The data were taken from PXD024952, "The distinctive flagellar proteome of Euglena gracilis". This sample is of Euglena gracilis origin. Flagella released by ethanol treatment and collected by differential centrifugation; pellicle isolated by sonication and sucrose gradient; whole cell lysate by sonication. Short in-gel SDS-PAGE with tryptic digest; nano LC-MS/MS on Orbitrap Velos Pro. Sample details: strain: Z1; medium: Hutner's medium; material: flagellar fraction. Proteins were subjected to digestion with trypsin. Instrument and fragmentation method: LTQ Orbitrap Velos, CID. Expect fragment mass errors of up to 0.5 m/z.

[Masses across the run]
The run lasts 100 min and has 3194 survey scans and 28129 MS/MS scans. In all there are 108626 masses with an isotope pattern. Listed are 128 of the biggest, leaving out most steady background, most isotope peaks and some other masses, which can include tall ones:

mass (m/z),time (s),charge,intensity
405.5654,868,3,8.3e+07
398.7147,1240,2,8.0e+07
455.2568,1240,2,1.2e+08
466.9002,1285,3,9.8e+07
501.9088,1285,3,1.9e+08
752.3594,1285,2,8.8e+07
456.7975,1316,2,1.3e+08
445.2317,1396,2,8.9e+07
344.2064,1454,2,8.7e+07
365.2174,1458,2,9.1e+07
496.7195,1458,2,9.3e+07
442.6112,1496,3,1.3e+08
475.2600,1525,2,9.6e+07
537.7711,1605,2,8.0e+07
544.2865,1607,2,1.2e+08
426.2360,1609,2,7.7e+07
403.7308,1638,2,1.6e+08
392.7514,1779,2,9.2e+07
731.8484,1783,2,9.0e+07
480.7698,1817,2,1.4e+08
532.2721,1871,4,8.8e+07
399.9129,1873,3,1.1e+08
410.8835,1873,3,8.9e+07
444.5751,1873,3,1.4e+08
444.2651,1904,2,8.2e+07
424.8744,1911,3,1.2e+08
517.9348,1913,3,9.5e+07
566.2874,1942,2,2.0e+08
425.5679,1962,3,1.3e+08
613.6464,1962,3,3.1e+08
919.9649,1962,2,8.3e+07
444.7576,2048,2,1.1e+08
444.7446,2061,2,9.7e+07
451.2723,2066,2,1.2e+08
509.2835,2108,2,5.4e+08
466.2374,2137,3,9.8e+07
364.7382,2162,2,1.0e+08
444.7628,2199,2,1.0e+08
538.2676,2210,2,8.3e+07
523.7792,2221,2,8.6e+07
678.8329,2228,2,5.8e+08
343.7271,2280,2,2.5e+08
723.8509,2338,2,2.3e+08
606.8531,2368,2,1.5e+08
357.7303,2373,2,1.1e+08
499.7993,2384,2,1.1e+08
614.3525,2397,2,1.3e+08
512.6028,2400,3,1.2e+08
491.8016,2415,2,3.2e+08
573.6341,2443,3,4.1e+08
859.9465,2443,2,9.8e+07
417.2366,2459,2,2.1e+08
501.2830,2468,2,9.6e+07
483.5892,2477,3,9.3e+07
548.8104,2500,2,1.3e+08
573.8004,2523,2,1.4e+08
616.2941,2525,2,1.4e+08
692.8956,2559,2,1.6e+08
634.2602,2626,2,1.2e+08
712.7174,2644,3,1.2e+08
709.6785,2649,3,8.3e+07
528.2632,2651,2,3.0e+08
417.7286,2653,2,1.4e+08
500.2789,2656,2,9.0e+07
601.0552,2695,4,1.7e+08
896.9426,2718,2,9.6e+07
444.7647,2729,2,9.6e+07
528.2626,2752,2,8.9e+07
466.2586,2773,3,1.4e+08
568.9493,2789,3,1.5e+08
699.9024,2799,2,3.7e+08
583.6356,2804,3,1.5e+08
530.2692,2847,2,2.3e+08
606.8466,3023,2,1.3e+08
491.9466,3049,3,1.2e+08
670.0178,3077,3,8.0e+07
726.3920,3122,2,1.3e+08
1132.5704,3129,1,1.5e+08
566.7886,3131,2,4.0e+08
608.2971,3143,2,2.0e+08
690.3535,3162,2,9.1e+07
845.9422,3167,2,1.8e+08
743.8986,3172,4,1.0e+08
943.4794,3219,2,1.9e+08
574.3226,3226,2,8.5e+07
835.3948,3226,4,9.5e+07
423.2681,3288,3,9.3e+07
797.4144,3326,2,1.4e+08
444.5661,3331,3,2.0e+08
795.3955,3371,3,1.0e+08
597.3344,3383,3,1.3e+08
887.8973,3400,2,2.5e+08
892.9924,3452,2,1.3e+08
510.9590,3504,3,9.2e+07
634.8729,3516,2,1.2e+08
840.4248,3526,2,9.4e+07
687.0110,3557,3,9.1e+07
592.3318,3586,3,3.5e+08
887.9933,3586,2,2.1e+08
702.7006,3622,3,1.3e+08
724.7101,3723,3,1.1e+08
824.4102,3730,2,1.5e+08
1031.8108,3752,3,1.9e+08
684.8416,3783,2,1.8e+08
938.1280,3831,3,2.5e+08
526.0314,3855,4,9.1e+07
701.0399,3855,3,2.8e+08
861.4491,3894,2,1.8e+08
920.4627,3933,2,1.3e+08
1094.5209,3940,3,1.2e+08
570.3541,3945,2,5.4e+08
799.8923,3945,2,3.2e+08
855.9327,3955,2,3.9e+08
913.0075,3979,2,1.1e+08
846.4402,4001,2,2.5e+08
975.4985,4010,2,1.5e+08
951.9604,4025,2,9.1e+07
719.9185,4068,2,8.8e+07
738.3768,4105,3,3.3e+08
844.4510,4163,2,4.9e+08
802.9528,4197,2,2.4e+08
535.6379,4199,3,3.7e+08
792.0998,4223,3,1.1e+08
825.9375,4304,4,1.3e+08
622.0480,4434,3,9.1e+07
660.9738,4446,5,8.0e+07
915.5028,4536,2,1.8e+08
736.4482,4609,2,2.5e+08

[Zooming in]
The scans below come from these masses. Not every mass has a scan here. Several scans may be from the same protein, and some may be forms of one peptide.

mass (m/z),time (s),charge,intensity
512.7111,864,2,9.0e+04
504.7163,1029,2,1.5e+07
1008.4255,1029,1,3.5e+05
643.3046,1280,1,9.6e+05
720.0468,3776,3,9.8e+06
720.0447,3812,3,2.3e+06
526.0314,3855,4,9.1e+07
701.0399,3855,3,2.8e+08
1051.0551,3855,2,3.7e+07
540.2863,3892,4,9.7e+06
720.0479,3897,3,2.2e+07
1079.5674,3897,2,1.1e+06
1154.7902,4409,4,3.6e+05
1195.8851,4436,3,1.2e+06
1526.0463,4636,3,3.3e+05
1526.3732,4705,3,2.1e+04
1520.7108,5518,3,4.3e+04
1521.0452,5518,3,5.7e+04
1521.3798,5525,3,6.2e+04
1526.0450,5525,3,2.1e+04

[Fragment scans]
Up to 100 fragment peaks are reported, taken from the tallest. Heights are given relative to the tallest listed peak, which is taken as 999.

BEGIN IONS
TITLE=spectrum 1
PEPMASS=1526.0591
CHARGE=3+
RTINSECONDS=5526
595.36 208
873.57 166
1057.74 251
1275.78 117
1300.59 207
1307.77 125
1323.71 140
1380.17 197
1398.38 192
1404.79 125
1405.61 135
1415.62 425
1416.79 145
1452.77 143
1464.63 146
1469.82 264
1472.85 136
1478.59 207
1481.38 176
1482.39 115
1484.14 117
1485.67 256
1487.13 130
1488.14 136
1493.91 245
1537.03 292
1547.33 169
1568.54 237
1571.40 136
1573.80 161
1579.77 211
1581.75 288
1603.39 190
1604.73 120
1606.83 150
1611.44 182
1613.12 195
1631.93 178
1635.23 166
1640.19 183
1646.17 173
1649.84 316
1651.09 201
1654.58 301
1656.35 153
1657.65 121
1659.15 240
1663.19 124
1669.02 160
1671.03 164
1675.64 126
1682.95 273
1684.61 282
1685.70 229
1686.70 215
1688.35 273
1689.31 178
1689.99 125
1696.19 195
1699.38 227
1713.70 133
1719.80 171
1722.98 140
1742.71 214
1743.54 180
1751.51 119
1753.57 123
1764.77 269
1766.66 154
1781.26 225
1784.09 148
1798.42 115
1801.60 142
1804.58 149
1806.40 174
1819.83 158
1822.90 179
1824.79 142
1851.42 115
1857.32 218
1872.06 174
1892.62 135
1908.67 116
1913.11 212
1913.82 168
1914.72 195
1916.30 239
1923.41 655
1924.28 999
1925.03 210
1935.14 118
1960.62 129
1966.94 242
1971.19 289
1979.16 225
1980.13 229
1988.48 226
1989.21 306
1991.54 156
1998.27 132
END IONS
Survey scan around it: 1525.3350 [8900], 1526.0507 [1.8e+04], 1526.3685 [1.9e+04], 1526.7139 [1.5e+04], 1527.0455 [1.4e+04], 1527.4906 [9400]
Matches:
1. VSDTVVEPYNTTLSVHQLVENADEVM(ox)C(cam)IDNEALYDIC(cam)FR with an M+1 precursor [75%]
2. VSDTVVEPYN(deam)TTLSVHQLVENADEVM(ox)C(cam)IDNEALYDIC(cam)FR [15%]
3. something else [10%]
What each peak is (best match): 595.36 is y4, 873.57 is y6, 1300.59 is y10, 1415.62 is y11, 1416.79 is y11 iso1, 1485.67 is y24^2, 1635.23 is y27^2, 1742.71 is b16, 1743.54 is b16 iso1, 1923.41 is y32^2, 1924.28 is b34-H2O^2, 1966.94 is b18-NH3

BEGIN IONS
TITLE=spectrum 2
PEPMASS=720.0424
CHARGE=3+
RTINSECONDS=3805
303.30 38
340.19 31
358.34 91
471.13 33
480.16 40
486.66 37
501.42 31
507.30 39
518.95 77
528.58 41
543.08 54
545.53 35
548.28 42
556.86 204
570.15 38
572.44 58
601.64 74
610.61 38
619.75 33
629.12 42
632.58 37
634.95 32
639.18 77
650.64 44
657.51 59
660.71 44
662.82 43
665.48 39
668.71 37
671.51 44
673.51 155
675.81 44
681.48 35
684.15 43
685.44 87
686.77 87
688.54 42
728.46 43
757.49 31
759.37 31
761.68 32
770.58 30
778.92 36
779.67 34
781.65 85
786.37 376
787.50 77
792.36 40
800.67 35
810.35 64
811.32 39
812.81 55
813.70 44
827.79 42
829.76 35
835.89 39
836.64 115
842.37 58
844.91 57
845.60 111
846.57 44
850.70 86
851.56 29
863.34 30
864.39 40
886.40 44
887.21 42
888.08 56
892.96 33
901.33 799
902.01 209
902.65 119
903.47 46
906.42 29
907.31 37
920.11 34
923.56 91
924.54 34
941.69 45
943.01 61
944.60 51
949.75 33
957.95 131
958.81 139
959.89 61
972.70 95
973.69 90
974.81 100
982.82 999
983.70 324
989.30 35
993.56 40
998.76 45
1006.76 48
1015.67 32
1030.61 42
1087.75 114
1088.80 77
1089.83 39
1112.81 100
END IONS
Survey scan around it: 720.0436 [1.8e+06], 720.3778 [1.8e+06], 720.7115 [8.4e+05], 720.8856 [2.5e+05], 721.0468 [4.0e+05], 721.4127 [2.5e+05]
Matches:
1. GHYTEGAELIDSVLD(cam)VVRK [85%]
2. something else [15%]
What each peak is: 303.30 is y2, 358.34 is b3, 501.42 is y4, 673.51 is y5, 686.77 is b13^2, 786.37 is y14^2 or y6, 845.60 is b8, 846.57 is b8 iso1, 850.70 is y15^2, 901.33 is y16^2, 972.70 is y8, 982.82 is y17^2, 1087.75 is y9, 1088.80 is y9 iso1

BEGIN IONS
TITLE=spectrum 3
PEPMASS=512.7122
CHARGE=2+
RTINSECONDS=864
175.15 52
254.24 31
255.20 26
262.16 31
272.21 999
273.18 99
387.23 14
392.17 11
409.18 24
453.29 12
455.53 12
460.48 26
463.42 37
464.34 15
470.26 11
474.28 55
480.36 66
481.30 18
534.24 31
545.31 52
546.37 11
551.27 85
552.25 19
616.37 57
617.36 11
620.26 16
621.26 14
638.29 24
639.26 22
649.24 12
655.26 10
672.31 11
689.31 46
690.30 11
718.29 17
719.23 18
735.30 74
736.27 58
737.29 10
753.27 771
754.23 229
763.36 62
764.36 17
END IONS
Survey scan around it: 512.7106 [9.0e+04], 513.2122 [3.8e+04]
Matches:
1. NM(ox)M(ox)AASDPR [99%]
What each peak is: 175.15 is y1, 254.24 is y2-H2O, 262.16 is b2, 272.21 is y2, 409.18 is b3, 474.28 is y4, 534.24 is b5-NH3, 545.31 is y5, 546.37 is y5 iso1, 551.27 is b5, 552.25 is b5 iso1, 616.37 is y6, 617.36 is y6 iso1, 638.29 is b6, 735.30 is b7-H2O, 753.27 is b7, 754.23 is b7 iso1, 763.36 is y7, 764.36 is y7 iso1

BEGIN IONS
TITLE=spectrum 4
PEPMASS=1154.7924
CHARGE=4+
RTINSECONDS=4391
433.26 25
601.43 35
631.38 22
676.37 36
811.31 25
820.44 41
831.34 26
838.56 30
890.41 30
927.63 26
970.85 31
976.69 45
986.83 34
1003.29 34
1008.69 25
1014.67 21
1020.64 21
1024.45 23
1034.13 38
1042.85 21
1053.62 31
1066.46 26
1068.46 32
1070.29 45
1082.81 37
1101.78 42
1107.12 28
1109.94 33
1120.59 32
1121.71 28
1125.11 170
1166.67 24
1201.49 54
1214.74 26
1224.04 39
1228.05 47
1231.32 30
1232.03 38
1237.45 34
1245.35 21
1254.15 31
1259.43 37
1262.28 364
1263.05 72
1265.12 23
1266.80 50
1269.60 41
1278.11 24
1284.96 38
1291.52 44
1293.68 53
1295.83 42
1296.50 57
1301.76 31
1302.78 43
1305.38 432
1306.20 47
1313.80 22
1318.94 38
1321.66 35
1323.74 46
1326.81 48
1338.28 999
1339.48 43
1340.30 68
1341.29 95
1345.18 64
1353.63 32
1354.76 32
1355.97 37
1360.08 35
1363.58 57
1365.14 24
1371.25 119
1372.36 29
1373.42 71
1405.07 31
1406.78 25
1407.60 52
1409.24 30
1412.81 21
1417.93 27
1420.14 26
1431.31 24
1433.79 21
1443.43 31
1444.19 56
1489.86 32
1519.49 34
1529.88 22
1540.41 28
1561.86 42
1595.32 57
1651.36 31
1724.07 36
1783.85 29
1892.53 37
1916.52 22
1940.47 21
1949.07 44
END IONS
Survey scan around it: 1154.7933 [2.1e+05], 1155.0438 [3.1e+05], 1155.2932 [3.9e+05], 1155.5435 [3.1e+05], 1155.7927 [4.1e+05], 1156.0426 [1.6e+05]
Matches:
1. VSDTVVE(cam)PYNTTLSVHQLVENADEVMC(cam)IDNEALYDIC(cam)FR [20%]
2. VSDTVVEPYNTTLSVH(cam)QLVENADEVMC(cam)IDNEALYDIC(cam)FR [10%]
3. VSD(cam)TVVEPYNTTLSVHQLVENADEVMC(cam)IDNEALYDIC(cam)FR [5%]
4. something else [65%]
What each peak is (best match): 1262.28 is b11, 1345.18 is y22^2, 1363.58 is b12, 1409.24 is y23^2

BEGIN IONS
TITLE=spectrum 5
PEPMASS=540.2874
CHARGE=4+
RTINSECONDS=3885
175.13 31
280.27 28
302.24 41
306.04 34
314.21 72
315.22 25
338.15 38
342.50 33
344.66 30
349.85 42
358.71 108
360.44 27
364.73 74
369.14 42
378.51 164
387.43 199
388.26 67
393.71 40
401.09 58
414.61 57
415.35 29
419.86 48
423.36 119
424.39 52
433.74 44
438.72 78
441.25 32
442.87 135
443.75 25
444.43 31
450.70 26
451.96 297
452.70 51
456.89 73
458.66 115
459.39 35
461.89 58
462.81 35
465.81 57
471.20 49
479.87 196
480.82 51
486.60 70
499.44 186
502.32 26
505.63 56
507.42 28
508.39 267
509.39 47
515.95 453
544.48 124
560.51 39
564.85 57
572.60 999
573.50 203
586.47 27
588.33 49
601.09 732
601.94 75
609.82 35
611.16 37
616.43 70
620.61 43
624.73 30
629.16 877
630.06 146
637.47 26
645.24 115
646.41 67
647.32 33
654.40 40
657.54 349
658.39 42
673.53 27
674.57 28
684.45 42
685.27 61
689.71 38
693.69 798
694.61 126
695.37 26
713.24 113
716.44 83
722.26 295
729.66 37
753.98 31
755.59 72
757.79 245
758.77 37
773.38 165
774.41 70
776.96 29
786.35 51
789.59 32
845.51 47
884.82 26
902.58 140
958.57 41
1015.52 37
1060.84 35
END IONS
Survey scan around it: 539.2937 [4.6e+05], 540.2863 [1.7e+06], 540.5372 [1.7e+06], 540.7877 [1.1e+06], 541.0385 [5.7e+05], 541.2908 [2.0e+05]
Matches:
1. GHYTEGAELIDSVLD(cam)VVRK [25%]
2. GHYTEGAE(cam)LIDSVLDVVRK [20%]
3. GHYTE(cam)GAELIDSVLDVVRK [15%]
4. GHYTEGAELID(cam)SVLDVVRK [5%]
5. something else [35%]
What each peak is (best match): 358.71 is b7^2, 423.36 is b8^2, 479.87 is b9^2, 544.48 is y9^2, 588.33 is b5, 601.09 is y10^2, 645.24 is b6, 657.54 is y11^2, 673.53 is y5, 716.44 is b7, 722.26 is y12^2, 757.79 is y13^2, 958.57 is b9

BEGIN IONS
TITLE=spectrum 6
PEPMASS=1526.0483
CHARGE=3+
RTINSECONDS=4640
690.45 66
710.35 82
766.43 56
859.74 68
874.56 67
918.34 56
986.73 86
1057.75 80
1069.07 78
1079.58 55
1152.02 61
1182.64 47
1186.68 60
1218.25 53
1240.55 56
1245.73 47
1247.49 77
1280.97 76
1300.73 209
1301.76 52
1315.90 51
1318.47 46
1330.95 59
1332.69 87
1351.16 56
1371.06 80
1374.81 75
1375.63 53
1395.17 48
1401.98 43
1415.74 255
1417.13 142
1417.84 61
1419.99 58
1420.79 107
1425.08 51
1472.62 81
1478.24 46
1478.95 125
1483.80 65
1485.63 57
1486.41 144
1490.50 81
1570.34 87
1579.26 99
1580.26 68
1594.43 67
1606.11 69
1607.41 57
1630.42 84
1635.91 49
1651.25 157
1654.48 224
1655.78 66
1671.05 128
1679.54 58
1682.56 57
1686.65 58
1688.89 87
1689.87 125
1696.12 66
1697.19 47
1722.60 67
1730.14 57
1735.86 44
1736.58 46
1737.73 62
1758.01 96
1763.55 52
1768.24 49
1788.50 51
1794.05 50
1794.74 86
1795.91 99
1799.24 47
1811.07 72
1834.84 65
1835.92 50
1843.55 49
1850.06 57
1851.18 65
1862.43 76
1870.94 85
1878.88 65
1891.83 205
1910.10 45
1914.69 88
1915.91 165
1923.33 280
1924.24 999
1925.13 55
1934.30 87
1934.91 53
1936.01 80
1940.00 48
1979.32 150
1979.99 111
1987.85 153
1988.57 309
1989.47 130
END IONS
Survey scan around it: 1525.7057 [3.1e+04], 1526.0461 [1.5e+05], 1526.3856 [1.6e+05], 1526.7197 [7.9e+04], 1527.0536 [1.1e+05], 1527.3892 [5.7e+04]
Matches:
1. VSDTVVEPYNTTLSVHQLVEN(deam)ADEVM(ox)C(cam)IDNEALYDIC(cam)FR [60%]
2. VSDTVVEPYNTTLSVHQ(deam)LVENADEVM(ox)C(cam)IDNEALYDIC(cam)FR [15%]
3. VSDTVVEPYNTTLSVHQLVENADEVM(ox)C(cam)IDNEALYDIC(cam)FR with an M+1 precursor [10%]
4. something else [15%]
What each peak is (best match): 710.35 is y5, 986.73 is y7, 1057.75 is y8, 1186.68 is y9, 1300.73 is y10, 1301.76 is y10 iso1, 1415.74 is y11, 1417.84 is y23^2, 1486.41 is y24^2, 1570.34 is y26-H2O^2, 1579.26 is y26^2, 1635.91 is y27^2, 1688.89 is y13, 1794.05 is y30^2, 1870.94 is b17, 1924.24 is y32^2, 1934.30 is b34^2, 1934.91 is y15, 1988.57 is y33^2

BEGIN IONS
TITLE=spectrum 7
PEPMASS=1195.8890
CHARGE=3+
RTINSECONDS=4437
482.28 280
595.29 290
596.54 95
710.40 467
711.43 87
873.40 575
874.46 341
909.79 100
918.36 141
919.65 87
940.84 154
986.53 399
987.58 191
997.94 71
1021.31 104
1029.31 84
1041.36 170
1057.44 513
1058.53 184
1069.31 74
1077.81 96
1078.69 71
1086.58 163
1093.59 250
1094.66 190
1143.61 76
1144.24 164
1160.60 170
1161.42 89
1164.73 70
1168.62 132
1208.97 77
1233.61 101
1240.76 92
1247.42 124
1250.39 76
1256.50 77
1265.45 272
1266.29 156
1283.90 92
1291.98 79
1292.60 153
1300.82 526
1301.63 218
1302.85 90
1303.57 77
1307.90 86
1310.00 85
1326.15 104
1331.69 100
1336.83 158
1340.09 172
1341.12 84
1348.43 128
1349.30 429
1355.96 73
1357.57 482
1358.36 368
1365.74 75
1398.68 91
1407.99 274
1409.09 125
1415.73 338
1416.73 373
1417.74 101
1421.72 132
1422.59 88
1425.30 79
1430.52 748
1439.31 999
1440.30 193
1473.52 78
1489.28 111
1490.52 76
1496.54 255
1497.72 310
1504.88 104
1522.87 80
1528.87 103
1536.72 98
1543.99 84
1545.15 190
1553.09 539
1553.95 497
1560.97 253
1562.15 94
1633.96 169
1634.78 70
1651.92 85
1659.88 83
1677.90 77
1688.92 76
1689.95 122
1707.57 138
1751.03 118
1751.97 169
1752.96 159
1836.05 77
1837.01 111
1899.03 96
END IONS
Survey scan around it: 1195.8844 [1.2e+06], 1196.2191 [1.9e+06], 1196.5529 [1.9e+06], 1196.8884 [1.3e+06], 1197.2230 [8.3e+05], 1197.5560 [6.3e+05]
Matches:
1. NTTLSVHQLVENADEVM(ox)C(cam)IDNEALYDIC(cam)FR [99%]
What each peak is: 482.28 is y3, 595.29 is y4, 710.40 is y5, 711.43 is y5 iso1, 873.40 is y6, 874.46 is y6 iso1, 986.53 is y7, 987.58 is y7 iso1, 1057.44 is y8, 1058.53 is y8 iso1, 1093.59 is b10, 1094.66 is b10 iso1, 1143.61 is b20^2, 1168.62 is y9-H2O, 1247.42 is y20^2, 1265.45 is b22^2, 1300.82 is b23^2 or y10, 1336.83 is b12, 1357.57 is b24^2, 1398.68 is y11-NH3, 1415.73 is y11, 1496.54 is b26^2, 1504.88 is b14-H2O, 1522.87 is b14, 1528.87 is y12, 1543.99 is b27-H2O^2, 1553.09 is b27^2, 1651.92 is b15, 1688.92 is y13, 1751.03 is b16, 1836.05 is y14

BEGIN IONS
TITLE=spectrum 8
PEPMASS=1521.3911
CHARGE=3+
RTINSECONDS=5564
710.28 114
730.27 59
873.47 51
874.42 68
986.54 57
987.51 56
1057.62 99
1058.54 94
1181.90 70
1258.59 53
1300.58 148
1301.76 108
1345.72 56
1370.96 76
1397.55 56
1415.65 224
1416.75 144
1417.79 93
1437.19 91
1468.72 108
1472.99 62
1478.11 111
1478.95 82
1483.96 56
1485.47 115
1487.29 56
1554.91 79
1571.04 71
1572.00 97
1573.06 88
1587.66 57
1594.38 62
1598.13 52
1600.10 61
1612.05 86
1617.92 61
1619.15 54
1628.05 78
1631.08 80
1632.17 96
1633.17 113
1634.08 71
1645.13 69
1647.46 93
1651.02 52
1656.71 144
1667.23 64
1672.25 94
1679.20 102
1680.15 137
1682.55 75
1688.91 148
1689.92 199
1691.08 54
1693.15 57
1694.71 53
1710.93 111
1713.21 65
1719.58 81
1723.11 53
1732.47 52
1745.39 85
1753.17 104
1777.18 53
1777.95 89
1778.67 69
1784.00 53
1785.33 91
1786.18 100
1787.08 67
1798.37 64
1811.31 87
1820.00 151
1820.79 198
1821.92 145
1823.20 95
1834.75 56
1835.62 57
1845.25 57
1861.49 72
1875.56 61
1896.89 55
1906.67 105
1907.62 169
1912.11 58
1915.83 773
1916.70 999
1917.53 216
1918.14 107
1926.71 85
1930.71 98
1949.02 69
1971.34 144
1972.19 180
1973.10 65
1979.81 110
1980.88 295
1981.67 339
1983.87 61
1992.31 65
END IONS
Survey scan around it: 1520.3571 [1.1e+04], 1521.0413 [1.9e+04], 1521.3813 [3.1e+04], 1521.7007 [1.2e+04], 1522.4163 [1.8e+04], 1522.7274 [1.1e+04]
Matches:
1. VSDTVVEPYNTTLSVHQLVEN(deam)ADEVMC(cam)IDNEALYDIC(cam)FR with an M+2 precursor [45%]
2. VSDTVVEPYNTTLSVHQLVENADEVMC(cam)IDNEALYDIC(cam)FR with an M+3 precursor [30%]
3. VSDTVVEPYNTTLSVHQ(deam)LVENADEVMC(cam)IDNEALYDIC(cam)FR with an M+2 precursor [5%]
4. something else [20%]
What each peak is (best match): 710.28 is y5, 730.27 is b7, 873.47 is y6, 986.54 is y7, 1057.62 is y8, 1300.58 is y10, 1301.76 is y10 iso1, 1345.72 is y22^2, 1397.55 is y11-H2O, 1415.65 is y11, 1416.75 is y11 iso1, 1478.11 is y24^2, 1628.05 is y27^2, 1631.08 is b29^2, 1688.91 is y13, 1820.00 is y14, 1915.83 is y32^2, 1916.70 is b34-H2O^2, 1980.88 is y33^2

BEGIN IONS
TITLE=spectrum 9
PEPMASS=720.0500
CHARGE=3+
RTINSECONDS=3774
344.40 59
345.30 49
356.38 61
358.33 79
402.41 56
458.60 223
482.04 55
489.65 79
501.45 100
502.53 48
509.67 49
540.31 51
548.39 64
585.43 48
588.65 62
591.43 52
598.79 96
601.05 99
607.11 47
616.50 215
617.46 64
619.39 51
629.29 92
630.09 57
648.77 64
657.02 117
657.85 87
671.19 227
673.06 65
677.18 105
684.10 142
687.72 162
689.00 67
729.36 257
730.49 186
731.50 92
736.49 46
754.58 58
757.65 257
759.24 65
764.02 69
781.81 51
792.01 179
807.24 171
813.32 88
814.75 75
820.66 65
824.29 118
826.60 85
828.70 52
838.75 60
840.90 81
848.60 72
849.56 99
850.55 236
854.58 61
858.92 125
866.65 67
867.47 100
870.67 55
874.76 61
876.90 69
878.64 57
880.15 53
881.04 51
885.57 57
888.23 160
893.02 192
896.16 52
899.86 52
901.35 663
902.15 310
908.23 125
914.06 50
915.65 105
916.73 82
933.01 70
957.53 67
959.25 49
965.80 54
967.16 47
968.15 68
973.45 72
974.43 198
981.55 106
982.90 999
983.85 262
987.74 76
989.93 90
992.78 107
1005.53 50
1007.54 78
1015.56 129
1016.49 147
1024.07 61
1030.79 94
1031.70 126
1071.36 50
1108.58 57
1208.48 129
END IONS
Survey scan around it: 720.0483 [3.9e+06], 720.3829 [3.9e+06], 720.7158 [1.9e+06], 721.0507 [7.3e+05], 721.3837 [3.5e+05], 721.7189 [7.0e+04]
Same precursor as scan 2. A modification may sit on another residue here, which would move the fragments between the two sites. Recurring here: that scan's y4, y15^2, y16^2 and y17^2.
Matches:
1. GHYTE(cam)GAELIDSVLDVVRK [55%]
2. GHYTEGAE(cam)LIDSVLDVVRK [20%]
3. something else [25%]
What each peak is (best match): 402.41 is y3, 501.45 is y4, 616.50 is y5, 617.46 is y5 iso1, 629.29 is y11^2, 657.02 is b12-H2O^2, 729.36 is y6 or y13^2, 757.65 is y14^2, 850.55 is y15^2, 901.35 is y16^2, 915.65 is y8, 982.90 is y17^2, 1015.56 is b9, 1030.79 is y9

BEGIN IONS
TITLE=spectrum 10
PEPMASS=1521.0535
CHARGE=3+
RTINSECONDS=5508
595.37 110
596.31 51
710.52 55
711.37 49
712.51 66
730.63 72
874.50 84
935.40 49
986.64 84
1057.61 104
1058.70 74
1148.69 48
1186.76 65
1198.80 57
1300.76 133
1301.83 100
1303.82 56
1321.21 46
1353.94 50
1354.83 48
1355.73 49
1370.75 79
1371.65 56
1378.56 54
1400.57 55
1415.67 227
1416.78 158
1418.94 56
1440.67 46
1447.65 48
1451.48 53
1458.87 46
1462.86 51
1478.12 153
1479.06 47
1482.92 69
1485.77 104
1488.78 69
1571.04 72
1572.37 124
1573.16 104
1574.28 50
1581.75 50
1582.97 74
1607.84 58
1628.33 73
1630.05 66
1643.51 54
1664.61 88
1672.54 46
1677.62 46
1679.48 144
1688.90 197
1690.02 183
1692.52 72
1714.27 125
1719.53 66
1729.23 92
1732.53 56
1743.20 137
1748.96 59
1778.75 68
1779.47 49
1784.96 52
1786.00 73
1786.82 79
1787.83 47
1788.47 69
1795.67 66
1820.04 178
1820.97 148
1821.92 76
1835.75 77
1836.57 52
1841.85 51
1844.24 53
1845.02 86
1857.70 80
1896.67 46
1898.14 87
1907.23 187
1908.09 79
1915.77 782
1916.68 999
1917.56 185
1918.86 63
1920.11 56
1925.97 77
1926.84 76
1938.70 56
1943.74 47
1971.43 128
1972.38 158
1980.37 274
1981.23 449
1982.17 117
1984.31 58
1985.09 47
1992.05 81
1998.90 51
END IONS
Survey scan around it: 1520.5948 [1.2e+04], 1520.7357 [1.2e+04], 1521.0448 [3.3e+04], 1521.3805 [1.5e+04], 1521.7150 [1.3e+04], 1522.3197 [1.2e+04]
Matches:
1. VSDTVVEPYNTTLSVHQLVEN(deam)ADEVMC(cam)IDNEALYDIC(cam)FR with an M+1 precursor [45%]
2. VSDTVVEPYNTTLSVHQLVENADEVMC(cam)IDN(deam)EALYDIC(cam)FR with an M+1 precursor [20%]
3. VSDTVVEPYNTTLSVHQ(deam)LVENADEVMC(cam)IDNEALYDIC(cam)FR with an M+1 precursor [15%]
4. VSDTVVEPYN(deam)TTLSVHQLVENADEVMC(cam)IDNEALYDIC(cam)FR with an M+1 precursor [10%]
What each peak is (best match): 595.37 is y4, 596.31 is y4 iso1, 710.52 is y5, 712.51 is b7-H2O, 730.63 is b7, 986.64 is y7, 1057.61 is y8, 1058.70 is y8 iso1, 1186.76 is y9, 1300.76 is y10, 1301.83 is y10 iso1, 1415.67 is y11, 1416.78 is y11 iso1, 1478.12 is y24^2, 1488.78 is b14-H2O, 1688.90 is y13, 1690.02 is y13 iso1, 1729.23 is y29^2, 1743.20 is b16, 1786.00 is y30^2, 1820.04 is y14, 1820.97 is y14 iso1, 1907.23 is y32-H2O^2, 1915.77 is y32^2, 1918.86 is y15, 1980.37 is y33^2

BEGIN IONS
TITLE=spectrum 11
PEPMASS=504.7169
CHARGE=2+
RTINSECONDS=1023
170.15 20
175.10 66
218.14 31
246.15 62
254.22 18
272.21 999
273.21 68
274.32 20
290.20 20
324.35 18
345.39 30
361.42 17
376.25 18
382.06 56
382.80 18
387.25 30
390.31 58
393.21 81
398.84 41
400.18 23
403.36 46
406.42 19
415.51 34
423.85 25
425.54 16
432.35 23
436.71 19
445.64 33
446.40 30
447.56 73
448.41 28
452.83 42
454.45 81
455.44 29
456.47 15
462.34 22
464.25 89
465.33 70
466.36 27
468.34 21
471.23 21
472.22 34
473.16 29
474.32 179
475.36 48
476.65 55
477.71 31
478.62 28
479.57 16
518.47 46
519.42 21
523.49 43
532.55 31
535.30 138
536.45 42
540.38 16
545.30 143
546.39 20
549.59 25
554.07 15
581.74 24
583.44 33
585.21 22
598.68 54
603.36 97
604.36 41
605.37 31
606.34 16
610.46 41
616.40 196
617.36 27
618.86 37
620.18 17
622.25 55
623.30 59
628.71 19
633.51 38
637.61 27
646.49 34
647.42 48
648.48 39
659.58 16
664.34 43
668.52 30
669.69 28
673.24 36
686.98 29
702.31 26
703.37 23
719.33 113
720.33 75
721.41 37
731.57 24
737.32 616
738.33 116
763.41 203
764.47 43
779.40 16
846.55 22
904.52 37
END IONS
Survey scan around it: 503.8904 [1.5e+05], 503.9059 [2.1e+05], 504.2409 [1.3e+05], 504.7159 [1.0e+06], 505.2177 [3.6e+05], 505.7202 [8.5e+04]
Relative to scan 3, the neutral mass is about 15.99 Da lighter. Recurring here: scan 3's y1, y2, y4, y5, y6 and y7. Shifted by that mass: scan 3's b2 to 246.15, b3 to 393.21, b5 to 535.30, b6 to 622.25, b7 to 737.32.
Matches:
1. NMM(ox)AASDPR [99%]
What each peak is: 175.10 is y1, 218.14 is a2, 246.15 is b2, 272.21 is y2, 387.25 is y3, 393.21 is b3, 464.25 is b4, 474.32 is y4, 475.36 is y4 iso1, 535.30 is b5, 536.45 is b5 iso1, 545.30 is y5, 546.39 is y5 iso1, 616.40 is y6, 617.36 is y6 iso1, 622.25 is b6, 719.33 is b7-H2O, 737.32 is b7, 738.33 is b7 iso1, 763.41 is y7, 764.47 is y7 iso1

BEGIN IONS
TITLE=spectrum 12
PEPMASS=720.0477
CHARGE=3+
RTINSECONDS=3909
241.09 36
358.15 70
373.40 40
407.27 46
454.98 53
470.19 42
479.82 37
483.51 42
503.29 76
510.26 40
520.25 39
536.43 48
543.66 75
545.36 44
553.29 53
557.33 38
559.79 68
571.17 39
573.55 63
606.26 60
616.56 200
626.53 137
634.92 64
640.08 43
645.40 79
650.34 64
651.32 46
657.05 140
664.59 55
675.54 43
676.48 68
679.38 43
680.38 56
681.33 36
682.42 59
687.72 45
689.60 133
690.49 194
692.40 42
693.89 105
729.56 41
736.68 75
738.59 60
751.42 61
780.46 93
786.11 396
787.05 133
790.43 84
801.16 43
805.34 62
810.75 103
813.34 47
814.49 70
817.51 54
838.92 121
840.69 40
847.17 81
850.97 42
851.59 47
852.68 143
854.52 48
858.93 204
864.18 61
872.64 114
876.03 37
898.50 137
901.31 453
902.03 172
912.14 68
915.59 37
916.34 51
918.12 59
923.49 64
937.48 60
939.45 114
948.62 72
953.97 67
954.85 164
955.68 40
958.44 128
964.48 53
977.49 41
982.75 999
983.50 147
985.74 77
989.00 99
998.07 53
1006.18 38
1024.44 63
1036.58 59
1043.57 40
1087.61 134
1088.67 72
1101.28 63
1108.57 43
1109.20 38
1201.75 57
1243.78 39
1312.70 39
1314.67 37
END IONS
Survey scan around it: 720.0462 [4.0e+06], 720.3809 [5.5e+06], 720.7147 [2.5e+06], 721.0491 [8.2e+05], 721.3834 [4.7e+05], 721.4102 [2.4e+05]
The same precursor as scan 2, but 2 min later. A modification may sit on another residue here, which would move the fragments between the two sites. Shared peaks include scan 2's b3, y9, y16^2 and y17^2.
Matches:
1. GHYTEGAELID(cam)SVLDVVRK [90%]
What each peak is: 358.15 is b3, 616.56 is y5, 645.40 is b6, 657.05 is b12-H2O^2 or y11^2, 729.56 is y6, 786.11 is y14^2, 898.50 is y8-NH3, 901.31 is y16^2, 915.59 is y8, 958.44 is b9, 982.75 is y17^2, 1087.61 is y9, 1088.67 is y9 iso1

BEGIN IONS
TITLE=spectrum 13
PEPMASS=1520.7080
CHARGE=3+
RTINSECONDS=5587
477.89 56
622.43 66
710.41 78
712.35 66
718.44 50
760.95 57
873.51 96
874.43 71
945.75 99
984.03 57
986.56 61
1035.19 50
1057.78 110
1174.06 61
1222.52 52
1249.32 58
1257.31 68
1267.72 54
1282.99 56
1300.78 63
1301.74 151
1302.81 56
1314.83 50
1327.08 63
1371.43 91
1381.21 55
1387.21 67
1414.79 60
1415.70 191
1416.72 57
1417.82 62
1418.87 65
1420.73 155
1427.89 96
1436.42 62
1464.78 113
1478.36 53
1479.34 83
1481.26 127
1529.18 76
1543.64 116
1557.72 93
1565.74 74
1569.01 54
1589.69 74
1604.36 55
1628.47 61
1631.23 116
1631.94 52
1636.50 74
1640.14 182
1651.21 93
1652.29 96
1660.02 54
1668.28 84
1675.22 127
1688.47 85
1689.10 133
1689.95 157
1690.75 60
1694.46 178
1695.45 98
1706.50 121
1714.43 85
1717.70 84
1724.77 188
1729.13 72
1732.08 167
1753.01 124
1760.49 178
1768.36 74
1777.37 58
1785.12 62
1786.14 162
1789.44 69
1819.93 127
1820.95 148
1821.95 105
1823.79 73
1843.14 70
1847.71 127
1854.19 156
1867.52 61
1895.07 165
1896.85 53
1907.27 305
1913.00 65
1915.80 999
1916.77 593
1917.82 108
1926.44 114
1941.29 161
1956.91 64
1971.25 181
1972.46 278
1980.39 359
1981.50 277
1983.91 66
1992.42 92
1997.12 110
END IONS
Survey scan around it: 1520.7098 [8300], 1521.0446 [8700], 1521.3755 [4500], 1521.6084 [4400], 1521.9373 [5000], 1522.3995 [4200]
Matches:
1. VSDTVVEPYNTTLSVHQLVEN(deam)ADEVMC(cam)IDNEALYDIC(cam)FR [40%]
2. VSDTVVEPYNTTLSVHQ(deam)LVENADEVMC(cam)IDNEALYDIC(cam)FR [15%]
3. VSDTVVEPYN(deam)TTLSVHQLVENADEVMC(cam)IDNEALYDIC(cam)FR [15%]
4. VSDTVVEPYNTTLSVHQLVENADEVMC(cam)IDN(deam)EALYDIC(cam)FR [15%]
5. something else [15%]
What each peak is (best match): 710.41 is y5, 873.51 is y6, 986.56 is y7, 1057.78 is y8, 1257.31 is b23^2, 1300.78 is y10, 1371.43 is b25^2, 1415.70 is y11, 1416.72 is y11 iso1, 1420.73 is y36^3, 1427.89 is b26-H2O^2, 1478.36 is y24^2, 1631.23 is b29^2, 1729.13 is y29^2, 1786.14 is y30^2, 1819.93 is y14, 1820.95 is y14 iso1, 1867.52 is y31^2, 1907.27 is y32-H2O^2, 1915.80 is y32^2, 1980.39 is y33^2

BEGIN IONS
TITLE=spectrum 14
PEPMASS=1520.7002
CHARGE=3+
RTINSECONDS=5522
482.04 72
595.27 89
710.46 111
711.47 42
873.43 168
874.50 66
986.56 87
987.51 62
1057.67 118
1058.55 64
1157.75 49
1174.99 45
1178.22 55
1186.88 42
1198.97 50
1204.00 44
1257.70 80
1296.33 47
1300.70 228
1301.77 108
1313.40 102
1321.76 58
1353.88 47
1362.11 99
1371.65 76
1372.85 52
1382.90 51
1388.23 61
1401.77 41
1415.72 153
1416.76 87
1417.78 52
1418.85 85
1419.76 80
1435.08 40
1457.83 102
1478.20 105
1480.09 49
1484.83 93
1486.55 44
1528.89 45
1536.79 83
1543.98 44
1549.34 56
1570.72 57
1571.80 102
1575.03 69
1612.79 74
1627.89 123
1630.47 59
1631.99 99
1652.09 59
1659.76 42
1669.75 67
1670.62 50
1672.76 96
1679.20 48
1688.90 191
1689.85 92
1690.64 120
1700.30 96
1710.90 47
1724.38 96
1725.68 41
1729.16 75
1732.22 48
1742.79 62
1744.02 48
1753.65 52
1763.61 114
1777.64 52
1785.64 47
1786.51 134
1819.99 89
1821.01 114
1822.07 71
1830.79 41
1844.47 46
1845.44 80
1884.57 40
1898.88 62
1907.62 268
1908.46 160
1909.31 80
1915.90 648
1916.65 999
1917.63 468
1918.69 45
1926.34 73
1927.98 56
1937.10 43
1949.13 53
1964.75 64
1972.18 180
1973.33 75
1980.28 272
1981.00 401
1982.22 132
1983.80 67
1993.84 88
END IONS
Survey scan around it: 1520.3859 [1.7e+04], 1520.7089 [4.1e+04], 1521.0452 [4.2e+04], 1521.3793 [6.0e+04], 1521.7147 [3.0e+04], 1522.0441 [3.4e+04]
Relative to scan 7, the neutral mass is about 974.43 Da heavier. Shared peaks include scan 7's y4, y5, y6, y7, y8, y11, y12 and y13. Moved by the same mass, divided by the ion's charge: scan 7's b24^2 to 1844.47 (b33^2 here).
Matches:
1. VSDTVVEPYNTTLSVHQLVEN(deam)ADEVMC(cam)IDNEALYDIC(cam)FR [75%]
2. VSDTVVEPYNTTLSVHQ(deam)LVENADEVMC(cam)IDNEALYDIC(cam)FR [15%]
What each peak is (best match): 595.27 is y4, 710.46 is y5, 711.47 is y5 iso1, 873.43 is y6, 874.50 is y6 iso1, 986.56 is y7, 987.51 is y7 iso1, 1057.67 is y8, 1058.55 is y8 iso1, 1174.99 is y19^2, 1300.70 is y10, 1301.77 is y10 iso1, 1321.76 is b24^2, 1401.77 is b13-H2O, 1415.72 is y11, 1416.76 is y11 iso1, 1478.20 is y24^2, 1528.89 is y12, 1627.89 is y27^2, 1688.90 is y13, 1689.85 is y13 iso1, 1819.99 is y14, 1821.01 is y14 iso1, 1844.47 is b33^2, 1915.90 is y32^2

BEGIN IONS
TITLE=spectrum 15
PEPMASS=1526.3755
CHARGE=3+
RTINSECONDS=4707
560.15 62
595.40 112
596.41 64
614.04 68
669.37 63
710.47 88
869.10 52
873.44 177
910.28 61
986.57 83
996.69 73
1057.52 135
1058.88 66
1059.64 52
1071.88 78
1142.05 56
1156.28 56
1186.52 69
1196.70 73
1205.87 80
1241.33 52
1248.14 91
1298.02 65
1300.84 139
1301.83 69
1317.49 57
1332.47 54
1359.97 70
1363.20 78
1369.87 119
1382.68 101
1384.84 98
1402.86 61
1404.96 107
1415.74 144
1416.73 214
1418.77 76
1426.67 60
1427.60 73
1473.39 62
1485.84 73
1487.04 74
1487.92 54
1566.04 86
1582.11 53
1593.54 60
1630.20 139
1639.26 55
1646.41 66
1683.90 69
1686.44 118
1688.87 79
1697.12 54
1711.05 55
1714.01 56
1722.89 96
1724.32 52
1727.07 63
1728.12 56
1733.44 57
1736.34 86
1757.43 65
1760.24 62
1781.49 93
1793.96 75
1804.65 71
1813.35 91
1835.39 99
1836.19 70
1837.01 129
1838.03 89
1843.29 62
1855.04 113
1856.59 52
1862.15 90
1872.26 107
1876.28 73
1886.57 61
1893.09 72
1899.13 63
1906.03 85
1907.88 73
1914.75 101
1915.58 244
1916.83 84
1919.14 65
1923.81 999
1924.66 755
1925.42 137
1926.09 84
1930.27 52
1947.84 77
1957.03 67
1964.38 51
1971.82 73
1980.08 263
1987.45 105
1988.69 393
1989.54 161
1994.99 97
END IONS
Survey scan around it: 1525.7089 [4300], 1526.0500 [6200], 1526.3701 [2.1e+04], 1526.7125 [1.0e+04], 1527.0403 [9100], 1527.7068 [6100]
Matches:
1. VSDTVVEPYN(deam)TTLSVHQLVENADEVM(ox)C(cam)IDNEALYDIC(cam)FR with an M+1 precursor [50%]
2. VSDTVVEPYNTTLSVHQLVEN(deam)ADEVM(ox)C(cam)IDNEALYDIC(cam)FR with an M+1 precursor [25%]
3. VSDTVVEPYNTTLSVHQ(deam)LVENADEVM(ox)C(cam)IDNEALYDIC(cam)FR with an M+1 precursor [5%]
4. something else [20%]
What each peak is (best match): 595.40 is y4, 710.47 is y5, 873.44 is y6, 986.57 is y7, 1057.52 is y8, 1186.52 is y9, 1248.14 is b23-H2O^2, 1300.84 is y10, 1301.83 is y10 iso1, 1402.86 is b13-H2O, 1415.74 is y11, 1485.84 is y24^2, 1688.87 is y13, 1736.34 is y29^2, 1793.96 is y30^2, 1855.04 is b17-NH3, 1916.83 is y15-H2O, 1923.81 is y32^2, 1988.69 is y33^2

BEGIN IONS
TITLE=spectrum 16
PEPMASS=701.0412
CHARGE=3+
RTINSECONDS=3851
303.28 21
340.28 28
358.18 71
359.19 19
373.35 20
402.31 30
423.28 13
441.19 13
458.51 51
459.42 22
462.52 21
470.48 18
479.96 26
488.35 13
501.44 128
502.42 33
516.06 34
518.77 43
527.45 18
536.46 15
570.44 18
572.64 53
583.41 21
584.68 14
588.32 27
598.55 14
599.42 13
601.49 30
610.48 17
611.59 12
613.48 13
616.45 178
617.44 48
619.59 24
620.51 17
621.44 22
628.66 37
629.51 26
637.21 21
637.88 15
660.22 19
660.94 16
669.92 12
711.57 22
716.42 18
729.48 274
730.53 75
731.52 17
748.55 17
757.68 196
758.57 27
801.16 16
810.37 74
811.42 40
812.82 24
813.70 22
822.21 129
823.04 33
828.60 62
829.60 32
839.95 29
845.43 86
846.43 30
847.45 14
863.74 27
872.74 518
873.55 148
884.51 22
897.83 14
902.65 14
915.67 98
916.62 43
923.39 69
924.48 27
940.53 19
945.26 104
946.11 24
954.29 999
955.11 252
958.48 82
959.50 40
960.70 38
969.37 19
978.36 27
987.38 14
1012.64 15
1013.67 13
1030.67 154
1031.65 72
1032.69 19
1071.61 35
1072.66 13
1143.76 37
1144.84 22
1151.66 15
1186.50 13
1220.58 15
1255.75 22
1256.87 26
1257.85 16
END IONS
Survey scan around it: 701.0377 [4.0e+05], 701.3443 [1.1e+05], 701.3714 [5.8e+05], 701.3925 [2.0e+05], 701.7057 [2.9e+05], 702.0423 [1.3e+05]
Relative to scan 2, this peptide measures about 57.00 Da lighter. Shared peaks include that scan's b3, b8, y2 and y4. Moved by the same mass, divided by the ion's charge: scan 2's y5 to 616.45, y8 to 915.67, y9 to 1030.67, y15^2 to 822.21, y16^2 to 872.74.
Matches:
1. GHYTEGAELIDSVLDVVRK [99%]
What each peak is: 303.28 is y2, 340.28 is b3-H2O, 358.18 is b3, 359.19 is b3 iso1, 402.31 is y3, 479.96 is b9^2, 501.44 is y4, 502.42 is y4 iso1, 516.06 is y9^2, 572.64 is y10^2, 588.32 is b5, 616.45 is y5, 617.44 is y5 iso1, 711.57 is y6-H2O, 729.48 is y6, 730.53 is y6 iso1, 757.68 is y14^2, 822.21 is y15^2, 828.60 is y7, 829.60 is y7 iso1, 845.43 is b8, 846.43 is b8 iso1, 872.74 is y16^2, 915.67 is y8, 916.62 is y8 iso1, 945.26 is y17-H2O^2, 954.29 is y17^2, 958.48 is b9, 959.50 is b9 iso1, 1030.67 is y9, 1031.65 is y9 iso1, 1071.61 is b10, 1072.66 is b10 iso1, 1143.76 is y10, 1144.84 is y10 iso1, 1256.87 is y11, 1257.85 is y11 iso1

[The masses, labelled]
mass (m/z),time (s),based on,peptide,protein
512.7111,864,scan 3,NM(ox)M(ox)AASDPR,a variant or close relative of TUBB
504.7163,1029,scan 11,NMM(ox)AASDPR,a variant or close relative of TUBB
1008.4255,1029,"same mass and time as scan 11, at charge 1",NMM(ox)AASDPR,a variant or close relative of TUBB
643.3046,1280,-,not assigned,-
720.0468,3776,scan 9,GHYTE(cam)GAELIDSVLDVVRK (uncertain),"a variant or close relative of TUBB, if the peptide is right"
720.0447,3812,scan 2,GHYTEGAELIDSVLD(cam)VVRK,a variant or close relative of TUBB
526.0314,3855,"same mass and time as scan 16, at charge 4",GHYTEGAELIDSVLDVVRK,a variant or close relative of TUBB
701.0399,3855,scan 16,GHYTEGAELIDSVLDVVRK,a variant or close relative of TUBB
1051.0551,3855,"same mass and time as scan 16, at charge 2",GHYTEGAELIDSVLDVVRK,a variant or close relative of TUBB
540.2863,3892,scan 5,GHYTEGAELIDSVLD(cam)VVRK (only a guess),"a variant or close relative of TUBB, if the peptide is right"
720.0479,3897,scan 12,GHYTEGAELID(cam)SVLDVVRK,a variant or close relative of TUBB
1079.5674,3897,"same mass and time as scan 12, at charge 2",GHYTEGAELID(cam)SVLDVVRK,a variant or close relative of TUBB
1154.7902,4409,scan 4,VSDTVVE(cam)PYNTTLSVHQLVENADEVMC(cam)IDNEALYDIC(cam)FR (only a guess),"a variant or close relative of TUBB, if the peptide is right"
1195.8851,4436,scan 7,NTTLSVHQLVENADEVM(ox)C(cam)IDNEALYDIC(cam)FR,a variant or close relative of TUBB
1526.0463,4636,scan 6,VSDTVVEPYNTTLSVHQLVEN(deam)ADEVM(ox)C(cam)IDNEALYDIC(cam)FR (uncertain),"a variant or close relative of TUBB, if the peptide is right"
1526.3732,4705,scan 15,VSDTVVEPYN(deam)TTLSVHQLVENADEVM(ox)C(cam)IDNEALYDIC(cam)FR with an M+1 precursor (uncertain),a variant or close relative of TUBB
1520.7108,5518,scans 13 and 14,VSDTVVEPYNTTLSVHQLVEN(deam)ADEVMC(cam)IDNEALYDIC(cam)FR (site uncertain),a variant or close relative of TUBB
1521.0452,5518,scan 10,VSDTVVEPYNTTLSVHQLVEN(deam)ADEVMC(cam)IDNEALYDIC(cam)FR with an M+1 precursor (uncertain),a variant or close relative of TUBB
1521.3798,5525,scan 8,VSDTVVEPYNTTLSVHQLVEN(deam)ADEVMC(cam)IDNEALYDIC(cam)FR with an M+2 precursor (uncertain),a variant or close relative of TUBB
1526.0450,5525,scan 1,VSDTVVEPYNTTLSVHQLVENADEVM(ox)C(cam)IDNEALYDIC(cam)FR with an M+1 precursor (uncertain),a variant or close relative of TUBB

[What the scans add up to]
- Scans 1, 2, 3, 7, 8, 10, 11, 12, 13, 14, 15 and 16: 4 peptides of Tubulin beta chain (TUBB, P12457, Euglena gracilis) or of its close relatives. Scans 4, 5, 6 and 9 may belong here too.